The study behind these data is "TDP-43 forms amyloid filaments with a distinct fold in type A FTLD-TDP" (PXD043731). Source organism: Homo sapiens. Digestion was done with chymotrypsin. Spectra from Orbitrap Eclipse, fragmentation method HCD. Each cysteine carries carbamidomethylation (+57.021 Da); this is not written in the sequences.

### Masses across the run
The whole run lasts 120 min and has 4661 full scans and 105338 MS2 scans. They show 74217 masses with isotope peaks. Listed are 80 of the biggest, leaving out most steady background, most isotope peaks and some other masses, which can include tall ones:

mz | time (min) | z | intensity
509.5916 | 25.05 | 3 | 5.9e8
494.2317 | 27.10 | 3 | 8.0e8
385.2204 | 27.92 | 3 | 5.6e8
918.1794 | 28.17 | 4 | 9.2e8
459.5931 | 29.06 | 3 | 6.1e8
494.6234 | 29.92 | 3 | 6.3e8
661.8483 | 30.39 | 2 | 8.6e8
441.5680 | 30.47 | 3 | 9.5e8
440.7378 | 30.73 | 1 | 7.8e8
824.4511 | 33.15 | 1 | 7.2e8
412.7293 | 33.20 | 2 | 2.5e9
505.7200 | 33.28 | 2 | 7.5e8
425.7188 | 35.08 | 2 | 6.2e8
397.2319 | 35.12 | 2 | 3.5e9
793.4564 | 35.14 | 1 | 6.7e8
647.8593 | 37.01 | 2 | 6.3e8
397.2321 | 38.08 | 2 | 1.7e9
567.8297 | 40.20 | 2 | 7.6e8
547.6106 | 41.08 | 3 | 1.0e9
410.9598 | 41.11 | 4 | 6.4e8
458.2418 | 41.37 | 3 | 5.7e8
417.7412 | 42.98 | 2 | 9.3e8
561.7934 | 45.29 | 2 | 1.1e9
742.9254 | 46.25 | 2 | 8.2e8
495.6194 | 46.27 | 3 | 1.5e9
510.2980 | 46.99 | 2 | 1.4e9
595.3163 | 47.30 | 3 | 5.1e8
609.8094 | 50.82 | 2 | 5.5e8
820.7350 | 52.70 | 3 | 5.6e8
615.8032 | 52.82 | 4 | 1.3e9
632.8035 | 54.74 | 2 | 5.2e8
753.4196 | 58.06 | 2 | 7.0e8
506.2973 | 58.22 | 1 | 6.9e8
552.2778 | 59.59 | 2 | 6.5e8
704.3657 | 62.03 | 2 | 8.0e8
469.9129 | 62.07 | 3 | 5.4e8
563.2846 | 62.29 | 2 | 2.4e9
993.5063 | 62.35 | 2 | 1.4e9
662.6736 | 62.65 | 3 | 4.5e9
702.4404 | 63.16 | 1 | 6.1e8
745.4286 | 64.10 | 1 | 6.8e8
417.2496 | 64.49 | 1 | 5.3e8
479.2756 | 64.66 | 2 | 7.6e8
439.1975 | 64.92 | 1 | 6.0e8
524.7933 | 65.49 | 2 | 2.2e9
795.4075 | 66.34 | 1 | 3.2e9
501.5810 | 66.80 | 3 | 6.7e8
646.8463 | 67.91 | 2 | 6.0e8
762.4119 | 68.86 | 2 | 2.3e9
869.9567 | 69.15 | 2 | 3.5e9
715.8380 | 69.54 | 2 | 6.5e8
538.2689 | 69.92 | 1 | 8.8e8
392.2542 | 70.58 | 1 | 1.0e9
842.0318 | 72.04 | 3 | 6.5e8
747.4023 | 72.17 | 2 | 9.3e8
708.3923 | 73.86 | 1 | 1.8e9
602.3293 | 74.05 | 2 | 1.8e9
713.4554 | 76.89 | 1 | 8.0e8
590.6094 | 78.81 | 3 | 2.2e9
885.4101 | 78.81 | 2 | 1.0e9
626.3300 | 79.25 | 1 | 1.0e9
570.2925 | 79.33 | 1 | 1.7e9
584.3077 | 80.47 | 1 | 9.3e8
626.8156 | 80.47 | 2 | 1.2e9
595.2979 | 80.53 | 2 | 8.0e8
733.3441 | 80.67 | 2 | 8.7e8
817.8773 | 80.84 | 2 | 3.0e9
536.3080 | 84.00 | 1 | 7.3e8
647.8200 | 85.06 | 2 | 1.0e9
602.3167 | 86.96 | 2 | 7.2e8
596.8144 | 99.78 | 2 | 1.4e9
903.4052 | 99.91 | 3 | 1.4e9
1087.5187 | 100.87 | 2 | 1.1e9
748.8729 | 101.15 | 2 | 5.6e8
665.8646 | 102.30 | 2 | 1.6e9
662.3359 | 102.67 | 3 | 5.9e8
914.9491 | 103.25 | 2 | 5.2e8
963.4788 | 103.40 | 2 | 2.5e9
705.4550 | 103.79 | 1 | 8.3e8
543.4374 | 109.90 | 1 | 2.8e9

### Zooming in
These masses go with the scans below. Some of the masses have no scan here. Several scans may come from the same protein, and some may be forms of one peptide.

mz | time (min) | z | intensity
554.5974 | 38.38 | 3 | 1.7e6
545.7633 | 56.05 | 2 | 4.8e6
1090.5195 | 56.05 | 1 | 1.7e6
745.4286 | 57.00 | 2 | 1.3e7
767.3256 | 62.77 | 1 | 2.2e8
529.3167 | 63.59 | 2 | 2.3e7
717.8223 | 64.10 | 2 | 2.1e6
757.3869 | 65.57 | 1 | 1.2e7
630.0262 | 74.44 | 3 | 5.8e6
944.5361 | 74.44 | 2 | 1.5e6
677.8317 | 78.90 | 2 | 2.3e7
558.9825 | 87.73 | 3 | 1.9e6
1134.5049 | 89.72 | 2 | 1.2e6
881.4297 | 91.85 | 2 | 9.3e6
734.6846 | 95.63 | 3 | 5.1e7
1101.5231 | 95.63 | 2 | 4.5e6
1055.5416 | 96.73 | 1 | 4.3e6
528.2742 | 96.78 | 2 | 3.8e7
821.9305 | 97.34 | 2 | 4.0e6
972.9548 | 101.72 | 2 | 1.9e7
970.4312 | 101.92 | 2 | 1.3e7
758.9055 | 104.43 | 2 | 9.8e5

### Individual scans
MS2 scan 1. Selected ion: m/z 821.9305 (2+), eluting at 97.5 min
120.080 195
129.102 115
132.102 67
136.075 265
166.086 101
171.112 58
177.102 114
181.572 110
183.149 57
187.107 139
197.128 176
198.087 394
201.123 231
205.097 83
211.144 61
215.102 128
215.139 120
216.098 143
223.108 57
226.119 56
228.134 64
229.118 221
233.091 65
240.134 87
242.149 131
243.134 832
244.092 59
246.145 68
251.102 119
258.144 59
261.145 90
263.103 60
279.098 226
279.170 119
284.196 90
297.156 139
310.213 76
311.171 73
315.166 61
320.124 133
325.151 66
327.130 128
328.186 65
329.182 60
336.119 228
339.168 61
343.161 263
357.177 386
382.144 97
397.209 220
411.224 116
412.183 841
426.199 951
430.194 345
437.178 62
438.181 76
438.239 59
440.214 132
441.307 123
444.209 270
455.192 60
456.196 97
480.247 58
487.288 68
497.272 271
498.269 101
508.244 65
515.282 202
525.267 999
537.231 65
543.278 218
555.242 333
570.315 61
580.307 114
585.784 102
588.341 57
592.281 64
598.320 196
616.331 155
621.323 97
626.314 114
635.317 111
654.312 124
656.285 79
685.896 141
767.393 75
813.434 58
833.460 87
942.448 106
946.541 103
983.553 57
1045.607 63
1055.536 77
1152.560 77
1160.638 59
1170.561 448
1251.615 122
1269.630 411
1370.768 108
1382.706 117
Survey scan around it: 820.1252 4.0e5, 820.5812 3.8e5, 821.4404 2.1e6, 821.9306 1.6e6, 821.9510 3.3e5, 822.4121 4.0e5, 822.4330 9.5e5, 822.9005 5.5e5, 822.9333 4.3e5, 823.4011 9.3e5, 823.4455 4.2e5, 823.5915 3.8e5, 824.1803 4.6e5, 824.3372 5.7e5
Peptide matches:
- EKSGLTPNDIDVIEL: high, 99%
Marked peaks: 132.102 -> y_1, 240.134 -> b_2-H2O, 243.134 -> y_2-H2O, 258.144 -> b_2, 261.145 -> y_2, 327.130 -> PND internal, 328.186 -> IDV internal, 343.161 -> NDI internal, 440.214 -> PNDI internal, 487.288 -> a_5, 497.272 -> b_5-H2O, 515.282 -> b_5, 555.242 -> PNDID internal, 570.315 -> y_5-H2O, 585.784 -> b_11(2+), 598.320 -> b_6-H2O, 616.331 -> b_6, 626.314 -> b_12-H2O(2+), 635.317 -> b_12(2+), 654.312 -> PNDIDV internal, 942.448 -> b_9, 1055.536 -> b_10, 1152.560 -> b_11-H2O, 1170.561 -> b_11, 1251.615 -> b_12-H2O, 1269.630 -> b_12, 1382.706 -> b_13

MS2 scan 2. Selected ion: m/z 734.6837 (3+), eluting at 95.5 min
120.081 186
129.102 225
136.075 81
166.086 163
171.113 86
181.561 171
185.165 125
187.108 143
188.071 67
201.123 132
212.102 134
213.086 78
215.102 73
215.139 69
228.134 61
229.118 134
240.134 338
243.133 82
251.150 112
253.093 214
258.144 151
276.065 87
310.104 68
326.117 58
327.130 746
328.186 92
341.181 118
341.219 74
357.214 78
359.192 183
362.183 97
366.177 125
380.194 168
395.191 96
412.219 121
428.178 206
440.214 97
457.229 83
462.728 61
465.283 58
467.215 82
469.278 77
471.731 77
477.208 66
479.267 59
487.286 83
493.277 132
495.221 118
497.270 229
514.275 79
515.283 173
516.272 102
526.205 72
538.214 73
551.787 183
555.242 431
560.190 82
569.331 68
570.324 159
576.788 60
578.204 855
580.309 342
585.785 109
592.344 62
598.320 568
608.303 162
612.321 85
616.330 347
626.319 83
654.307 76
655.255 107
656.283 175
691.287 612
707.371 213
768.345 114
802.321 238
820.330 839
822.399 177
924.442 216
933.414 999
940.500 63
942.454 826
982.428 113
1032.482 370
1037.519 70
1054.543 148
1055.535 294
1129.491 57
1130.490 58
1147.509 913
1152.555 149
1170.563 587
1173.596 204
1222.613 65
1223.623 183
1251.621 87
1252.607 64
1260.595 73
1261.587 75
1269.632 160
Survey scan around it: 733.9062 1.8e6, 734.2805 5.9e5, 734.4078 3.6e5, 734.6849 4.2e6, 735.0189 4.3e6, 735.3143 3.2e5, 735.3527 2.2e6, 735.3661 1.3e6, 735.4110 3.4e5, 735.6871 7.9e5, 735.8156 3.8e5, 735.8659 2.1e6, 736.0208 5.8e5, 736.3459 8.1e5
Compared with scan 1, this peptide measures about 559.18 Da heavier. Shared peaks include scan 1's b_2, b_5, b_6, b_9, b_10, b_11, b_11(2+) and b_12. Shifted by that mass: that scan's y_1 to 691.287 (y_5 here), y_2 to 820.330 (y_6 here).
Peptide matches:
- EKSGLTPNDIDVIELHDCF: high, 99%
Marked peaks: 120.081 -> imm(F), 166.086 -> y_1, 171.113 -> GL internal, 187.108 -> DV-CO internal, 201.123 -> DI-CO internal, 212.102 -> PN internal, 215.102 -> DV internal, 215.139 -> LT internal, 229.118 -> DI internal, 240.134 -> b_2-H2O, 243.133 -> IE internal, 251.150 -> LH internal, 253.093 -> HD internal, 258.144 -> b_2, 276.065 -> DC internal, 326.117 -> y_2, 327.130 -> PND internal, 328.186 -> IDV internal, 359.192 -> SGLT internal, 362.183 -> ELH-H2O internal, 366.177 -> LHD internal, 380.194 -> ELH internal, 428.178 -> TPND internal, 440.214 -> PNDI internal, 457.229 -> DVIE internal, 462.728 -> b_9-H2O(2+), 467.215 -> y_7(2+), 471.731 -> b_9(2+), 487.286 -> a_5, 493.277 -> IELH internal, 495.221 -> ELHD internal, 497.270 -> b_5-H2O, 515.283 -> b_5, 526.205 -> LHDC internal, 555.242 -> PNDID internal, 560.190 -> y_4-H2O, 578.204 -> y_4, 585.785 -> b_11(2+), 598.320 -> b_6-H2O, 616.330 -> b_6, 626.319 -> b_12-H2O(2+), 654.307 -> PNDIDV internal, 691.287 -> y_5, 802.321 -> y_6-H2O, 820.330 -> y_6, 924.442 -> b_9-H2O, 933.414 -> y_7, 942.454 -> b_9, 1032.482 -> y_8, 1037.519 -> b_10-H2O, 1055.535 -> b_10, 1129.491 -> y_9-H2O, 1130.490 -> y_9-H2O iso1, 1147.509 -> y_9, 1152.555 -> b_11-H2O, 1170.563 -> b_11, 1251.621 -> b_12-H2O, 1252.607 -> b_12-NH3, 1260.595 -> y_10, 1261.587 -> y_10 iso1, 1269.632 -> b_12

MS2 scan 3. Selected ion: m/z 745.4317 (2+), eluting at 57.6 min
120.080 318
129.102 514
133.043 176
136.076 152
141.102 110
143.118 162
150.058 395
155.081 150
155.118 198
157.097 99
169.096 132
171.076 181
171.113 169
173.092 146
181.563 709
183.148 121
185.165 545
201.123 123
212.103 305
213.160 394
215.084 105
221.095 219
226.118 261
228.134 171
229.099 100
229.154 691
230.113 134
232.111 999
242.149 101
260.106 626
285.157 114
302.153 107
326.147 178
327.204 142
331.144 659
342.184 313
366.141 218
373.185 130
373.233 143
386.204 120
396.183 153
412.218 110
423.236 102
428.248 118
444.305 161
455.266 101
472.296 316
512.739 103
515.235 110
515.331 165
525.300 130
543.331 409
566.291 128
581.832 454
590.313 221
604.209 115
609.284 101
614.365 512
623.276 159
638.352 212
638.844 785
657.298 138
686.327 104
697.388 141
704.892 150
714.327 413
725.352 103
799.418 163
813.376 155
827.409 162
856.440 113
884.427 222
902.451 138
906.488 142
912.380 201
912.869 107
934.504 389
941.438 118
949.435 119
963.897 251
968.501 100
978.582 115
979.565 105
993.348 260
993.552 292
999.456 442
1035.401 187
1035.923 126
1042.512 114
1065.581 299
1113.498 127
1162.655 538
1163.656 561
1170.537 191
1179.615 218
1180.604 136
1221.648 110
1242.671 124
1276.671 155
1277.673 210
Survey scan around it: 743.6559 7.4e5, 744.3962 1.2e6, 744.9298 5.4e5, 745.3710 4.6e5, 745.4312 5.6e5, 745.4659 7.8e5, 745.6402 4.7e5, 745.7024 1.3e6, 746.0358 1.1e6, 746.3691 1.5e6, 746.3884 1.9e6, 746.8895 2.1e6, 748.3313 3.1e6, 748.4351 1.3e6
Peptide matches:
- VINPSGGLISKGHPL as its M+1 isotope: medium, 70%
- other: very low, 30%
Marked peaks: 185.165 -> a_2, 213.160 -> b_2, 229.154 -> y_2, 327.204 -> b_3, 423.236 -> y_4, 525.300 -> b_11-NH3(2+), 581.832 -> y_12(2+), 638.352 -> y_6, 638.844 -> y_13(2+), 978.582 -> y_10, 1162.655 -> y_12, 1163.656 -> y_12 iso1

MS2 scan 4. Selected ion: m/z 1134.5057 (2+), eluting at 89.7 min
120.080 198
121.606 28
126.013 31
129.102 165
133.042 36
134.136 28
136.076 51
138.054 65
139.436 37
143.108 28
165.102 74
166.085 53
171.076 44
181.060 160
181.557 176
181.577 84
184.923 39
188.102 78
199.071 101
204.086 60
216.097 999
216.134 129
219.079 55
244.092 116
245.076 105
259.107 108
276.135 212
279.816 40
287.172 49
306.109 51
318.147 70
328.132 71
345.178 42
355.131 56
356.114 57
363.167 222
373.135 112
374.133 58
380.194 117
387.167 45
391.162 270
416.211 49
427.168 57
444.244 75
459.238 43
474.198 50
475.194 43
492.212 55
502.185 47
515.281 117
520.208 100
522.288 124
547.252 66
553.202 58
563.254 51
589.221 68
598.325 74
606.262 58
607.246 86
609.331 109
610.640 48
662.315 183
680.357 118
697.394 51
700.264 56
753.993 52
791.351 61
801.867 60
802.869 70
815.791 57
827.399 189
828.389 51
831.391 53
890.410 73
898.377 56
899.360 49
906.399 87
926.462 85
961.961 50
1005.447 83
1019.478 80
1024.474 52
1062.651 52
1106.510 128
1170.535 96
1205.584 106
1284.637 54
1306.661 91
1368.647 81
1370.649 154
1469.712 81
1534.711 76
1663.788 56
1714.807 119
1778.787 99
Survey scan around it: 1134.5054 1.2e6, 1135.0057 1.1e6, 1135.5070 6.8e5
Peptide matches:
- SQFQDEYSLDEVM(ox)ASKEVF: high, 99%
Marked peaks: 120.080 -> imm(F), 136.076 -> imm(Y), 166.085 -> y_1, 188.102 -> a_2, 199.071 -> b_2-NH3, 216.097 -> b_2, 287.172 -> ASK internal, 306.109 -> M(ox)AS internal, 318.147 -> VM(ox)A internal, 345.178 -> SKE internal, 363.167 -> b_3, 373.135 -> QDE internal, 391.162 -> FQD internal, 416.211 -> ASKE internal, 444.244 -> SKEV internal, 474.198 -> b_4-NH3, 522.288 -> y_4, 589.221 -> b_5-NH3, 606.262 -> b_5, 609.331 -> y_5, 680.357 -> y_6, 827.399 -> y_7, 926.462 -> y_8, 1170.535 -> y_10, 1370.649 -> y_12, 1469.712 -> y_13-CH4SO

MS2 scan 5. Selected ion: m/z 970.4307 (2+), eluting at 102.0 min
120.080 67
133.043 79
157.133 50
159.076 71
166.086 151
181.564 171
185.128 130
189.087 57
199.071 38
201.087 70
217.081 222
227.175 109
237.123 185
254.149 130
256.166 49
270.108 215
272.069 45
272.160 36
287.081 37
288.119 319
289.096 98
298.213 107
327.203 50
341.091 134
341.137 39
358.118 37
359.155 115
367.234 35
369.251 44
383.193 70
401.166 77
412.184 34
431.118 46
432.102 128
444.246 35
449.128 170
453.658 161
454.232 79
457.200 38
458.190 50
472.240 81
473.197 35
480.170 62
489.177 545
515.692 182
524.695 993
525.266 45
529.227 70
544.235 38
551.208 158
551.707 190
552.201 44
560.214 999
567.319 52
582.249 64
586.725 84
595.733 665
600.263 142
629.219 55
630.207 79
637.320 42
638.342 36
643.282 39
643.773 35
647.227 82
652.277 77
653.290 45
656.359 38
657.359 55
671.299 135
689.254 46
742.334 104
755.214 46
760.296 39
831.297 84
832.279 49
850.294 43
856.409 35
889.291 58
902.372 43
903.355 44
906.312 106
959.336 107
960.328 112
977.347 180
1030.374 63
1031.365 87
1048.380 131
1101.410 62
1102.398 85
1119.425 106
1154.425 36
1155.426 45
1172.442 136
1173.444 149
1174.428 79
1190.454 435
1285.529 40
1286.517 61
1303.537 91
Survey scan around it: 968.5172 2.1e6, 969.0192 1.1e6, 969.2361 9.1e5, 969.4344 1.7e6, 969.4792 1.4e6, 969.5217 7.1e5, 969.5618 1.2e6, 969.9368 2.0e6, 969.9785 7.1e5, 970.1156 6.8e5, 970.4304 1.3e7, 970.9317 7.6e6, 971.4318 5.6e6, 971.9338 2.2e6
Peptide matches:
- QCCPTSDGAAAAILASEAF: high, 99%
Marked peaks: 120.080 -> imm(F), 133.043 -> imm(C(cam)), 166.086 -> y_1, 237.123 -> y_2, 254.149 -> LAS-H2O internal, 256.166 -> AAI internal, 270.108 -> ASE-H2O internal, 272.069 -> b_2-NH3, 272.160 -> LAS internal, 288.119 -> ASE internal, 289.096 -> b_2, 298.213 -> AIL internal, 327.203 -> AAAI internal, 359.155 -> ASEA internal, 369.251 -> AAIL internal, 401.166 -> PTSD internal, 431.118 -> b_3-H2O, 432.102 -> b_3-NH3, 449.128 -> b_3, 458.190 -> PTSDG internal, 529.227 -> PTSDGA internal, 629.219 -> b_5-H2O, 630.207 -> b_5-NH3, 637.320 -> y_6, 647.227 -> b_5, 889.291 -> b_8-NH3, 906.312 -> b_8, 959.336 -> b_9-H2O, 960.328 -> b_9-NH3, 977.347 -> b_9, 1030.374 -> b_10-H2O, 1031.365 -> b_10-NH3, 1048.380 -> b_10, 1101.410 -> b_11-H2O, 1102.398 -> b_11-NH3, 1119.425 -> b_11, 1172.442 -> b_12-H2O, 1173.444 -> b_12-NH3, 1190.454 -> b_12, 1285.529 -> b_13-H2O, 1286.517 -> b_13-NH3, 1303.537 -> b_13

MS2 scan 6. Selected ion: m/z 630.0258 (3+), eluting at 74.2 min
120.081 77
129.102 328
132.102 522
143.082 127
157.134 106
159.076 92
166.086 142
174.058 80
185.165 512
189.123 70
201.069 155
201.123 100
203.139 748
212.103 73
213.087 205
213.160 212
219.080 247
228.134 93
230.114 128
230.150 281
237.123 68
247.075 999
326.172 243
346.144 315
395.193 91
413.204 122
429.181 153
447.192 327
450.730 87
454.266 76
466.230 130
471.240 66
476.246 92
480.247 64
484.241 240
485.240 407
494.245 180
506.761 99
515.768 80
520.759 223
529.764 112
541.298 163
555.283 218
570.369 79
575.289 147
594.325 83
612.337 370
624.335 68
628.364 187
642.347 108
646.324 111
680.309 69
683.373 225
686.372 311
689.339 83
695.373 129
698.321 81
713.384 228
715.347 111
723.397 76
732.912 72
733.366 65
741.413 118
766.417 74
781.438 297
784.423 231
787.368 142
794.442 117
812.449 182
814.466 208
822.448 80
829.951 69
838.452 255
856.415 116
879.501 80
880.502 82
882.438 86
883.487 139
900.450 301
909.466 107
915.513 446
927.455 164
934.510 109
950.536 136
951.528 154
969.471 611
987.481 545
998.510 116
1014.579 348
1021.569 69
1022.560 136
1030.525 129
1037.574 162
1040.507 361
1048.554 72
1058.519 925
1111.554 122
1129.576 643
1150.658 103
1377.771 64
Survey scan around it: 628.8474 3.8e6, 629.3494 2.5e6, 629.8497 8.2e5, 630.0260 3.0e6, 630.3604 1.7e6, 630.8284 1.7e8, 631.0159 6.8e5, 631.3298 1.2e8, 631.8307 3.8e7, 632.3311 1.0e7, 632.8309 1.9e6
Peptide matches:
- VINPSGGLISKGHPLGATGL: fairly high, 90%
Marked peaks: 132.102 -> y_1, 185.165 -> a_2, 189.123 -> y_2, 213.160 -> b_2, 628.364 -> y_7, 732.912 -> y_16(2+), 781.438 -> y_17(2+), 822.448 -> y_9, 829.951 -> y_18-NH3(2+), 950.536 -> y_10, 1037.574 -> y_11, 1150.658 -> y_12

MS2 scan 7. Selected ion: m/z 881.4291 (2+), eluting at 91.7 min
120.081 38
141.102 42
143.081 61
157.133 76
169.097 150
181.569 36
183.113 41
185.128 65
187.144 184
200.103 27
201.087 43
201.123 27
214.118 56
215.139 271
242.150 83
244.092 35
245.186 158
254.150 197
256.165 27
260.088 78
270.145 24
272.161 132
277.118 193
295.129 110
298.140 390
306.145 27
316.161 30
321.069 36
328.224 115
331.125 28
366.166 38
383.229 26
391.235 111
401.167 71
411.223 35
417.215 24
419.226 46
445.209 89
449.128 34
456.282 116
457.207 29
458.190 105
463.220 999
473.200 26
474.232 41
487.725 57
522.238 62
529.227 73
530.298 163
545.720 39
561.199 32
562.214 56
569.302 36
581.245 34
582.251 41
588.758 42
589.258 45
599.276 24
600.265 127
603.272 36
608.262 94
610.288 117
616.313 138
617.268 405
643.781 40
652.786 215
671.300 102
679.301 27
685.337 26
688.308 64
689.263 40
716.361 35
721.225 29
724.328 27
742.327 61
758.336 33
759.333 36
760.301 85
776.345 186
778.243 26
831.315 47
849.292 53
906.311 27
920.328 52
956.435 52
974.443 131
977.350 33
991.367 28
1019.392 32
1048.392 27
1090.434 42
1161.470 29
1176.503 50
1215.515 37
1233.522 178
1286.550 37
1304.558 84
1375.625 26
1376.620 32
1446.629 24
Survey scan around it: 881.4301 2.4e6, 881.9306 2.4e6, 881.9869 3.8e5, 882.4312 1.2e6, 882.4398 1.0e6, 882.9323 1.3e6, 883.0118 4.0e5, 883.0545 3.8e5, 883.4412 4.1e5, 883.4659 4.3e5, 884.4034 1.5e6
Peptide matches:
- TILQCCPTSDGAAAAIL: high, 99%
Marked peaks: 187.144 -> a_2, 200.103 -> GAA internal, 214.118 -> AAA internal, 215.139 -> b_2, 244.092 -> DGA internal, 245.186 -> y_2, 256.165 -> AAI internal, 260.088 -> SDG internal, 328.224 -> b_3, 331.125 -> SDGA internal, 401.167 -> PTSD internal, 449.128 -> QCC internal, 456.282 -> b_4, 458.190 -> PTSDG internal, 529.227 -> PTSDGA internal, 562.214 -> LQCC internal, 616.313 -> b_5, 758.336 -> b_6-H2O, 776.345 -> b_6, 956.435 -> b_8-H2O, 974.443 -> b_8, 1176.503 -> b_10, 1215.515 -> b_11-H2O, 1233.522 -> b_11, 1286.550 -> b_12-H2O, 1304.558 -> b_12, 1446.629 -> b_14

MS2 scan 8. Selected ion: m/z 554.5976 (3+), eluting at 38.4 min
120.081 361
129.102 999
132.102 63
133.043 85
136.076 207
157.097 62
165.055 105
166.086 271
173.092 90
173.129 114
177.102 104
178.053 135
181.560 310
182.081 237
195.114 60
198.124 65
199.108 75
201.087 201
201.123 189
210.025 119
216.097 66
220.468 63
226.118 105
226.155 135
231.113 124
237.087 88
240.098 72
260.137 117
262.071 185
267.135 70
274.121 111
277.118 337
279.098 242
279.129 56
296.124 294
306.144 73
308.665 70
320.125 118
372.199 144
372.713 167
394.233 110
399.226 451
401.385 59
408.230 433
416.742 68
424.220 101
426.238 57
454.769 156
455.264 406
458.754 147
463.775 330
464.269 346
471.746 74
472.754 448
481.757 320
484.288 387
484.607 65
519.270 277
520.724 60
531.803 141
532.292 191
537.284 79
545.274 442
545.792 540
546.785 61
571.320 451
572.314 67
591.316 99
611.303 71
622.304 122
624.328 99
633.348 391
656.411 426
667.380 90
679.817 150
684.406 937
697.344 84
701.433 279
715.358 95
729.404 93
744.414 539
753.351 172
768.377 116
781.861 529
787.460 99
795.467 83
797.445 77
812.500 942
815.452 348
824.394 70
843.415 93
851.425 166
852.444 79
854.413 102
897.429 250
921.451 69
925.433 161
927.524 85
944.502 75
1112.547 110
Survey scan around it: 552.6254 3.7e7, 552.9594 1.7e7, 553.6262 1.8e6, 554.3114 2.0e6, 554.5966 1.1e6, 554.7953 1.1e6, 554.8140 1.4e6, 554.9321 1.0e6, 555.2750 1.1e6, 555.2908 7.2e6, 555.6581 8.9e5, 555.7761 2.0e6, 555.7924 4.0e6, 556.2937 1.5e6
Peptide matches:
- VGFDMSKEAARKCY: high, 99%
Marked peaks: 120.081 -> imm(F), 129.102 -> a_2, 133.043 -> imm(C(cam)), 136.076 -> imm(Y), 157.097 -> b_2, 182.081 -> y_1, 622.304 -> y_10(2+), 679.817 -> y_11(2+), 697.344 -> y_5, 753.351 -> y_12(2+), 768.377 -> y_6, 781.861 -> y_13(2+), 897.429 -> y_7, 1112.547 -> y_9

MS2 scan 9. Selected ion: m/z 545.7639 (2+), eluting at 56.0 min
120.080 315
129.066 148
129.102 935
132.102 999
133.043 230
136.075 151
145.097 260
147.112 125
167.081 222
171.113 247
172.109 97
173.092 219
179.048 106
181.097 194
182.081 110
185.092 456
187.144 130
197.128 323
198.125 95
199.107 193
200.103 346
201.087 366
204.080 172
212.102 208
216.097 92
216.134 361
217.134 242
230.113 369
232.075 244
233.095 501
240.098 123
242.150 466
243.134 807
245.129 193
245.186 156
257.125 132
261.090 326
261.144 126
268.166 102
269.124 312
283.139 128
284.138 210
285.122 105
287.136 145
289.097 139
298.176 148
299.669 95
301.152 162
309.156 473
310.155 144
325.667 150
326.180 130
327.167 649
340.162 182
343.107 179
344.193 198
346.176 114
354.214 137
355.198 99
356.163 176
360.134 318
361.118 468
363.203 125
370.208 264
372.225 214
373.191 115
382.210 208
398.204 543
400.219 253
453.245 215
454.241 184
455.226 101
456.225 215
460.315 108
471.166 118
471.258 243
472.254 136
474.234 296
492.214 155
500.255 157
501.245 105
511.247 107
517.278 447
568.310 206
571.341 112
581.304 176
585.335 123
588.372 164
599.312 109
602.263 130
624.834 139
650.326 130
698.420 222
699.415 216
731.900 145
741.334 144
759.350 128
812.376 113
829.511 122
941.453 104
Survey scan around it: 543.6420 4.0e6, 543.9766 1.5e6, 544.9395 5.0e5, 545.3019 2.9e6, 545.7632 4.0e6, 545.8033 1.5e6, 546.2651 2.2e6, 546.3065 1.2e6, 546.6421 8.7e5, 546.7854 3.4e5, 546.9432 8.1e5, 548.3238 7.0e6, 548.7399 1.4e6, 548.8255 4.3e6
Peptide matches:
- GATGLAQCAEL: high, 99%
Marked peaks: 129.066 -> b_2, 132.102 -> y_1, 133.043 -> imm(C(cam)), 212.102 -> b_3-H2O, 230.113 -> b_3, 242.150 -> GLA internal, 243.134 -> y_2-H2O, 261.144 -> y_2, 269.124 -> b_4-H2O, 287.136 -> b_4, 343.107 -> CAE-H2O internal, 360.134 -> AQC internal, 361.118 -> CAE internal, 370.208 -> GLAQ internal, 372.225 -> a_5, 382.210 -> b_5-H2O, 400.219 -> b_5, 453.245 -> b_6-H2O, 471.258 -> b_6, 492.214 -> y_4, 581.304 -> b_7-H2O, 599.312 -> b_7, 602.263 -> y_5-H2O, 741.334 -> b_8-H2O, 759.350 -> b_8, 812.376 -> b_9-H2O

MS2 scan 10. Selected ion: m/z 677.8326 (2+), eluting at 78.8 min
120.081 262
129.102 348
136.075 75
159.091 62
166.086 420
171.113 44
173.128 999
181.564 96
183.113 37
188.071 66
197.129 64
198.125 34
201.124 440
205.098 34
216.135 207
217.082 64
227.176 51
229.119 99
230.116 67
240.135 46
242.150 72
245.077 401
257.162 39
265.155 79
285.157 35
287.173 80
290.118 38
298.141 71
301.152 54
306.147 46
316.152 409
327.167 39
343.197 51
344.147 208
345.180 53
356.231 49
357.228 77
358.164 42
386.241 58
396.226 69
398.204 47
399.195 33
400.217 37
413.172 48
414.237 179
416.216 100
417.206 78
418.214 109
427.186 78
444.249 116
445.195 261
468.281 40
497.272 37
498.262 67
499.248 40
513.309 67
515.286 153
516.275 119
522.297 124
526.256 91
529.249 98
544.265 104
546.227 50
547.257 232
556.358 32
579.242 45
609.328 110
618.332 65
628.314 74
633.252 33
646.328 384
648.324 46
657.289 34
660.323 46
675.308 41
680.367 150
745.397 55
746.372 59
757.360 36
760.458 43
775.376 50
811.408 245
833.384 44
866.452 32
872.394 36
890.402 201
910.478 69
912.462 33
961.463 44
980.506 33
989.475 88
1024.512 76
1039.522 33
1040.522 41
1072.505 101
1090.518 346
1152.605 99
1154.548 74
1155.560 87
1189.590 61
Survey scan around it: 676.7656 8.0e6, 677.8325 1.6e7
Compared with scan 4, this peptide measures about 913.35 Da lighter. Shared peaks include scan 4's y_1, y_4, y_5 and y_6.
Peptide matches:
- SLDEVMASKEVF: high, 99%
Marked peaks: 120.081 -> imm(F), 166.086 -> y_1, 173.128 -> a_2, 183.113 -> b_2-H2O, 198.125 -> SK-H2O internal, 201.124 -> b_2, 216.135 -> SK internal, 217.082 -> DE-CO internal, 229.119 -> LD internal, 245.077 -> DE internal, 265.155 -> y_2, 287.173 -> ASK internal, 290.118 -> MAS internal, 298.141 -> b_3-H2O, 316.152 -> b_3, 327.167 -> SKE-H2O internal, 344.147 -> DEV internal, 345.180 -> SKE internal, 358.164 -> LDE internal, 416.216 -> ASKE internal, 418.214 -> MASK internal, 427.186 -> b_4-H2O, 444.249 -> SKEV internal, 445.195 -> b_4, 522.297 -> y_4, 526.256 -> b_5-H2O, 544.265 -> b_5, 609.328 -> y_5, 657.289 -> b_6-H2O, 675.308 -> b_6, 680.367 -> y_6, 811.408 -> y_7, 833.384 -> b_8, 910.478 -> y_8, 961.463 -> b_9, 1039.522 -> y_9, 1040.522 -> y_9 iso1, 1072.505 -> b_10-H2O, 1090.518 -> b_10, 1154.548 -> y_10, 1155.560 -> y_10 iso1, 1189.590 -> b_11

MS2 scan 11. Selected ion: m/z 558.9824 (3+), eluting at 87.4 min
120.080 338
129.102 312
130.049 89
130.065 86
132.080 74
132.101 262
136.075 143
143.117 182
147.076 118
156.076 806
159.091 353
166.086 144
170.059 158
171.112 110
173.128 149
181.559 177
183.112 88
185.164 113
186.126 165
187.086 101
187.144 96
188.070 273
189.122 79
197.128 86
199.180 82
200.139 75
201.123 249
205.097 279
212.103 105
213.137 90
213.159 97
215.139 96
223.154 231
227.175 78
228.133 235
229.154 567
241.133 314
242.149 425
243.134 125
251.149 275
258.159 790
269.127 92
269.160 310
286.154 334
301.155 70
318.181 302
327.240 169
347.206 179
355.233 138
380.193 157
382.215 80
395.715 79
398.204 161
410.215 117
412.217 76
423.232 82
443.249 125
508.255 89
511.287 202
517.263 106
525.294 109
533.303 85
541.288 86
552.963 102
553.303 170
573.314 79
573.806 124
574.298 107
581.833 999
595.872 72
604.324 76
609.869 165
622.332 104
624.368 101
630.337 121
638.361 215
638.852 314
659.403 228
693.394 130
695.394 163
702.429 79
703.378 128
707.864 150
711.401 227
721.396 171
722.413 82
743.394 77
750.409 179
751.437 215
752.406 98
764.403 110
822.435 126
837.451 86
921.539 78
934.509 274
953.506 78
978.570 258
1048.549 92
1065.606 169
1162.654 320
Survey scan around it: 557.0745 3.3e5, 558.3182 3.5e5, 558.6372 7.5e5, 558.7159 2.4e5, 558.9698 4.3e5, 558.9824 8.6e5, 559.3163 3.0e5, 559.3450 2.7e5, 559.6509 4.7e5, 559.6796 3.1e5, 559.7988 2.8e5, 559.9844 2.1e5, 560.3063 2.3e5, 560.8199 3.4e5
Peptide matches:
- WVINPSGGLISKGHPL: high, 99%
Marked peaks: 132.101 -> y_1, 159.091 -> imm(W), 228.133 -> GGL internal, 229.154 -> y_2, 258.159 -> a_2, 286.154 -> b_2, 410.215 -> SKGH internal, 412.217 -> INPS internal, 423.232 -> y_4, 533.303 -> y_11(2+), 553.303 -> prec-NH3(3+), 573.314 -> y_12-NH3(2+), 581.833 -> y_12(2+), 630.337 -> y_13-NH3(2+), 638.361 -> y_6, 638.852 -> y_13(2+), 695.394 -> y_14(2+), 751.437 -> y_7, 921.539 -> y_9, 978.570 -> y_10, 1065.606 -> y_11, 1162.654 -> y_12

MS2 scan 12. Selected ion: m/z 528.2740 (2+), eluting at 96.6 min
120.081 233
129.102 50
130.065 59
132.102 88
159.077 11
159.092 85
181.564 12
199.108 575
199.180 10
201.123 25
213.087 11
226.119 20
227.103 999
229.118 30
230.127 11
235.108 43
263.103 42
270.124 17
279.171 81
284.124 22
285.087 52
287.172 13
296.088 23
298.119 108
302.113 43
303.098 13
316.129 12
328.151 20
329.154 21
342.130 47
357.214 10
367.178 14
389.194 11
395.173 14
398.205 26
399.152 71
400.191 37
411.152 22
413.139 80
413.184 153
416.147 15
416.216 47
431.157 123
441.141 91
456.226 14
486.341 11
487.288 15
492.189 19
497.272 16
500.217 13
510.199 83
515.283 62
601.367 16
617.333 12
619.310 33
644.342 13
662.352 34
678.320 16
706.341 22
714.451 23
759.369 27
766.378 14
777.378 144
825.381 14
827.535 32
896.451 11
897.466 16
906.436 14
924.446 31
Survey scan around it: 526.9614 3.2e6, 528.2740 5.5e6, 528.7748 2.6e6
Peptide matches:
- ASKEVFDFL: high, 99%
Marked peaks: 120.081 -> imm(F), 132.102 -> y_1, 159.077 -> b_2, 279.171 -> y_2, 287.172 -> b_3, 357.214 -> KEV internal, 389.194 -> b_7(2+), 398.205 -> b_4-H2O, 416.216 -> b_4, 487.288 -> a_5, 497.272 -> b_5-H2O, 515.283 -> b_5, 644.342 -> b_6-H2O, 662.352 -> b_6, 759.369 -> b_7-H2O, 777.378 -> b_7, 896.451 -> a_8, 897.466 -> y_7, 906.436 -> b_8-H2O, 924.446 -> b_8

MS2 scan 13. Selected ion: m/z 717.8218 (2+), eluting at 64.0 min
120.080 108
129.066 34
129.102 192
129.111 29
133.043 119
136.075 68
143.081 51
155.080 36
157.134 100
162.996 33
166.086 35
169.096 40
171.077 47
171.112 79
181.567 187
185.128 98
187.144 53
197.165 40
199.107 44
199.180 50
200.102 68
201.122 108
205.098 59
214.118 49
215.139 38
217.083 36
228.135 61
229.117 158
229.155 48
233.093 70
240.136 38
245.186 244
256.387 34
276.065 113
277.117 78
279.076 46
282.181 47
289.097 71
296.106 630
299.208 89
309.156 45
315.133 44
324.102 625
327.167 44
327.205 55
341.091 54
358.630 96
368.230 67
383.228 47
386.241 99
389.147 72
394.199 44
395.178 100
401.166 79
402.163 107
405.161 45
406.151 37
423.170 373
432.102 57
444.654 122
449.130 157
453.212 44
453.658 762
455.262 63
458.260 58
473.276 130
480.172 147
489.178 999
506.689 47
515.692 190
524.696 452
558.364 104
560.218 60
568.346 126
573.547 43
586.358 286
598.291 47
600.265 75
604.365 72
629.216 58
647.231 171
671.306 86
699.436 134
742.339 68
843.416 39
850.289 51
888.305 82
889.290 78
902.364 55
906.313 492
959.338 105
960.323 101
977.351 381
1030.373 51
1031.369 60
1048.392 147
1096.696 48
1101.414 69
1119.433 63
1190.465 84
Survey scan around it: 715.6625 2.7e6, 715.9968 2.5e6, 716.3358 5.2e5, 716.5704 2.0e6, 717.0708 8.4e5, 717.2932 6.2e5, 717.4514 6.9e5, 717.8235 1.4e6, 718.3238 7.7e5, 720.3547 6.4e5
Against scan 7, the neutral mass is about 327.21 Da lighter. Shared peaks include scan 7's y_2. Moved by the same mass: scan 7's b_5 to 289.097 (b_2 here), b_6 to 449.130 (b_3 here), b_8 to 647.231 (b_5 here), b_11 to 906.313 (b_8 here), b_12 to 977.351 (b_9 here).
Peptide matches:
- QCCPTSDGAAAAIL: high, 99%
Marked peaks: 133.043 -> imm(C(cam)), 214.118 -> AAA internal, 245.186 -> y_2, 289.097 -> b_2, 315.133 -> DGAA internal, 327.205 -> AAAI internal, 401.166 -> PTSD internal, 432.102 -> b_3-NH3, 449.130 -> b_3, 586.358 -> y_7, 629.216 -> b_5-H2O, 647.231 -> b_5, 888.305 -> b_8-H2O, 889.290 -> b_8-NH3, 906.313 -> b_8, 959.338 -> b_9-H2O, 960.323 -> b_9-NH3, 977.351 -> b_9, 1030.373 -> b_10-H2O, 1031.369 -> b_10-NH3, 1048.392 -> b_10, 1101.414 -> b_11-H2O, 1119.433 -> b_11, 1190.465 -> b_12

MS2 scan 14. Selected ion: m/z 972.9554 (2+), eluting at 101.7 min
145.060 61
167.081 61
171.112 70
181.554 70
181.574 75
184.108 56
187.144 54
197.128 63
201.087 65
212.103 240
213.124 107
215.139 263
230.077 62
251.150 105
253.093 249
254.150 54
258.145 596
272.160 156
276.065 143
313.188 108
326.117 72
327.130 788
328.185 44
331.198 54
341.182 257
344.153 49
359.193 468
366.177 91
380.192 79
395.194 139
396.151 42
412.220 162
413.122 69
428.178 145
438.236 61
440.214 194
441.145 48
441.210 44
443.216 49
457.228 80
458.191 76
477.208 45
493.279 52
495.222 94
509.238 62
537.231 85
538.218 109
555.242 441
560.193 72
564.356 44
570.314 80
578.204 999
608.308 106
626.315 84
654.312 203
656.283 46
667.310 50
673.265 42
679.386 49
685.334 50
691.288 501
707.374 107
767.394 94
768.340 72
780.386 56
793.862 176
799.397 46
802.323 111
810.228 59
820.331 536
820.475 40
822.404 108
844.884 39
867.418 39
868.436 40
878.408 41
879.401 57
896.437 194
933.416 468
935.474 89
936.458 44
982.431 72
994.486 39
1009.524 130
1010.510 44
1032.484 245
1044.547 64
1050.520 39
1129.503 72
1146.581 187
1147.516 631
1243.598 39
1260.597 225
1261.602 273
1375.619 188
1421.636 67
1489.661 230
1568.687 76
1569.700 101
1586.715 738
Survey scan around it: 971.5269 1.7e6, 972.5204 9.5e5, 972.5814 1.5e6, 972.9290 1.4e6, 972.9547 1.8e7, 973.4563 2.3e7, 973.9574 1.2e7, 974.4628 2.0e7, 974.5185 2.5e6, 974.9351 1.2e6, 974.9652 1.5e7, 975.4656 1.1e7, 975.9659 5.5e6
Relative to scan 2, this peptide measures about 257.13 Da lighter. Shared peaks include scan 2's y_2, y_4, y_5, y_6, y_7, y_8, y_9 and y_10. Shifted by that mass: that scan's b_5 to 258.145 (b_3 here), b_6 to 359.193 (b_4 here).
Peptide matches:
- SGLTPNDIDVIELHDCF: high, 99%
Marked peaks: 145.060 -> b_2, 171.112 -> GL internal, 184.108 -> PN-CO internal, 187.144 -> LT-CO internal, 197.128 -> LT-H2O internal, 212.103 -> PN internal, 215.139 -> LT internal, 230.077 -> ND internal, 251.150 -> LH internal, 253.093 -> HD internal, 254.150 -> GLT-H2O internal, 258.145 -> b_3, 272.160 -> GLT internal, 276.065 -> DC internal, 326.117 -> y_2, 327.130 -> PND internal, 328.185 -> IDV internal, 331.198 -> a_4, 341.182 -> b_4-H2O, 359.193 -> b_4, 366.177 -> LHD internal, 380.192 -> ELH internal, 413.122 -> HDC internal, 428.178 -> TPND internal, 438.236 -> b_5-H2O, 440.214 -> PNDI internal, 441.145 -> y_3, 443.216 -> DIDV internal, 457.228 -> DVIE internal, 458.191 -> NDID internal, 493.279 -> IELH internal, 495.222 -> ELHD internal, 555.242 -> PNDID internal, 560.193 -> y_4-H2O, 578.204 -> y_4, 654.312 -> PNDIDV internal, 667.310 -> b_7-H2O, 691.288 -> y_5, 780.386 -> b_8-H2O, 793.862 -> y_13(2+), 802.323 -> y_6-H2O, 820.331 -> y_6, 933.416 -> y_7, 994.486 -> b_10-H2O, 1032.484 -> y_8, 1129.503 -> y_9-H2O, 1147.516 -> y_9, 1260.597 -> y_10, 1261.602 -> y_10 iso1, 1375.619 -> y_11, 1489.661 -> y_12, 1569.700 -> y_13-NH3, 1586.715 -> y_13

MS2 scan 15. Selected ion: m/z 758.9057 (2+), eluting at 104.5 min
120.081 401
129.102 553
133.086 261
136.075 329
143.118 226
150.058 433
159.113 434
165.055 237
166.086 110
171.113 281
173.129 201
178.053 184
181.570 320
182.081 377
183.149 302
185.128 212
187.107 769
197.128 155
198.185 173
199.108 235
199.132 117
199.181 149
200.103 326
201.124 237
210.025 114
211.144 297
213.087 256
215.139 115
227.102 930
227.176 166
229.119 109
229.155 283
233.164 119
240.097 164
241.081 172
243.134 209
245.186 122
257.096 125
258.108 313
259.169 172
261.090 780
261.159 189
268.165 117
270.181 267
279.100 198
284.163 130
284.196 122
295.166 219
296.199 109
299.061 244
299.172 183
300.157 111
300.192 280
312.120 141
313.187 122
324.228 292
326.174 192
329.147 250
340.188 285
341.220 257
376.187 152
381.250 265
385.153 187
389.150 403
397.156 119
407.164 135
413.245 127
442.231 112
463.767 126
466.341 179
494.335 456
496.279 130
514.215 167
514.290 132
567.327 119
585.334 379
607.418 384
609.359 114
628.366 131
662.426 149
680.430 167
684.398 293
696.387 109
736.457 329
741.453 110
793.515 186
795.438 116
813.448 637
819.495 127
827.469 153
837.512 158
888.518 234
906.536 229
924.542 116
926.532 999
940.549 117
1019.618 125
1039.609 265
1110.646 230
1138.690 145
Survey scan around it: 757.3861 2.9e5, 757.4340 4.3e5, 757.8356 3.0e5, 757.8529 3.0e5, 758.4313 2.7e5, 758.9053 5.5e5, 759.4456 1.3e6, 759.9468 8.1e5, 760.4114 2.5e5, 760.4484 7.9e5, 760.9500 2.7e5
Peptide matches:
- GLQSKAVEILAQEM: high, 99%
Marked peaks: 143.118 -> a_2, 150.058 -> y_1, 171.113 -> b_2, 261.090 -> y_2-H2O, 279.100 -> y_2, 299.172 -> b_3, 313.187 -> LAQ internal, 329.147 -> AQE internal, 389.150 -> y_3-H2O, 407.164 -> y_3, 442.231 -> LAQE internal, 463.767 -> b_9(2+), 496.279 -> b_5-H2O, 514.290 -> b_5, 567.327 -> b_6-H2O, 585.334 -> b_6, 684.398 -> b_7, 795.438 -> b_8-H2O, 813.448 -> b_8, 926.532 -> b_9, 1039.609 -> b_10, 1110.646 -> b_11

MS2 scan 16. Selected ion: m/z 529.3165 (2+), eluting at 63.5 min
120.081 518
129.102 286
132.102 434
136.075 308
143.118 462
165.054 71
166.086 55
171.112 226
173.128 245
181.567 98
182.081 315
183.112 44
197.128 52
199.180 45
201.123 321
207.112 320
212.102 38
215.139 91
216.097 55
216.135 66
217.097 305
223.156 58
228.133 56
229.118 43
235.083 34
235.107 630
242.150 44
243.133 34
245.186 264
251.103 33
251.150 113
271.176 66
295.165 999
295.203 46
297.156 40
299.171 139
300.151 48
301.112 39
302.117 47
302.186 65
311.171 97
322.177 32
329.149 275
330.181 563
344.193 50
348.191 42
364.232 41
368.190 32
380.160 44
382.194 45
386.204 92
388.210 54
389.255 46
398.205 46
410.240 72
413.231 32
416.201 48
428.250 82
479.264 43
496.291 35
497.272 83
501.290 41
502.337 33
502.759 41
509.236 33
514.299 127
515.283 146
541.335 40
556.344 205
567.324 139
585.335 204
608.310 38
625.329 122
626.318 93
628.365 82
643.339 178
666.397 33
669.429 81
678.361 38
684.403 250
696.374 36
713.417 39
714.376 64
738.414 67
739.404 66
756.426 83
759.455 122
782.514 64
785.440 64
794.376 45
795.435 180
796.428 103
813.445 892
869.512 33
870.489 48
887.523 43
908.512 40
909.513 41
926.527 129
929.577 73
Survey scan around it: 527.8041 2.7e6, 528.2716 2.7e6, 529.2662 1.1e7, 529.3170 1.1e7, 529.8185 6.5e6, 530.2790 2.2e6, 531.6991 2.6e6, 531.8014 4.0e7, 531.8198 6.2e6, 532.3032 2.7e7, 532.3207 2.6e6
Against scan 15, the neutral mass is about 459.18 Da lighter. The peaks in common include that scan's b_2, b_3, b_5, b_6, b_7, b_8 and b_9.
Peptide matches:
- GLQSKAVEIL: high, 99%
Marked peaks: 132.102 -> y_1, 143.118 -> a_2, 171.112 -> b_2, 245.186 -> y_2, 271.176 -> a_3, 299.171 -> b_3, 344.193 -> QSK internal, 368.190 -> b_4-H2O, 386.204 -> b_4, 428.250 -> KAVE internal, 496.291 -> b_5-H2O, 497.272 -> b_5-NH3, 514.299 -> b_5, 567.324 -> b_6-H2O, 585.335 -> b_6, 666.397 -> b_7-H2O, 684.403 -> b_7, 759.455 -> y_7, 795.435 -> b_8-H2O, 813.445 -> b_8, 869.512 -> y_8-H2O, 870.489 -> y_8-NH3, 887.523 -> y_8, 908.512 -> b_9-H2O, 909.513 -> b_9-H2O iso1, 926.527 -> b_9

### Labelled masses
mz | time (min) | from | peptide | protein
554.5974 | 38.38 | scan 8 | VGFDMSKEAARKCY | SCP2
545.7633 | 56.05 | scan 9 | GATGLAQCAEL | SCP2
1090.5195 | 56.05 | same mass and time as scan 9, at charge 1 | GATGLAQCAEL | SCP2
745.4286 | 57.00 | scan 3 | VINPSGGLISKGHPL as its M+1 isotope (uncertain) | SCP2, if the peptide is right
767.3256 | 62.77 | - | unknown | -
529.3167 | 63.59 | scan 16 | GLQSKAVEIL | SCP2
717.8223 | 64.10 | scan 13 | QCCPTSDGAAAAIL | SCP2
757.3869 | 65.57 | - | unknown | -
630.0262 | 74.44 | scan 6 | VINPSGGLISKGHPLGATGL | SCP2
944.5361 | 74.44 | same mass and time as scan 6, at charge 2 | VINPSGGLISKGHPLGATGL | SCP2
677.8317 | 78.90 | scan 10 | SLDEVMASKEVF | SCP2
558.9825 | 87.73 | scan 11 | WVINPSGGLISKGHPL | SCP2
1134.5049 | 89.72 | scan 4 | SQFQDEYSLDEVM(ox)ASKEVF | SCP2
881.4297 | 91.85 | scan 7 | TILQCCPTSDGAAAAIL | SCP2
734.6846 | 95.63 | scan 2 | EKSGLTPNDIDVIELHDCF | SCP2
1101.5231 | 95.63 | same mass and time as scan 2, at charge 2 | EKSGLTPNDIDVIELHDCF | SCP2
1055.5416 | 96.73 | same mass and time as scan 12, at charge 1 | ASKEVFDFL | SCP2
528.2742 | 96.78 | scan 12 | ASKEVFDFL | SCP2
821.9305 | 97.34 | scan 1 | EKSGLTPNDIDVIEL | SCP2
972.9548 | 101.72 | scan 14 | SGLTPNDIDVIELHDCF | SCP2
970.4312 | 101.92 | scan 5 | QCCPTSDGAAAAILASEAF | SCP2
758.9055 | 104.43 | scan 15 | GLQSKAVEILAQEM | SCP2

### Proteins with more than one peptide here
- Scans 1, 2, 4, 5, 6, 7, 8, 9, 10, 11, 12, 13, 14, 15 and 16: 15 peptides of Sterol carrier protein 2 (SCP2, P22307). These scans cover residues 198-241, 246-259, 276-308 and 342-368 of its 547 residues. Scan 3 may belong here too.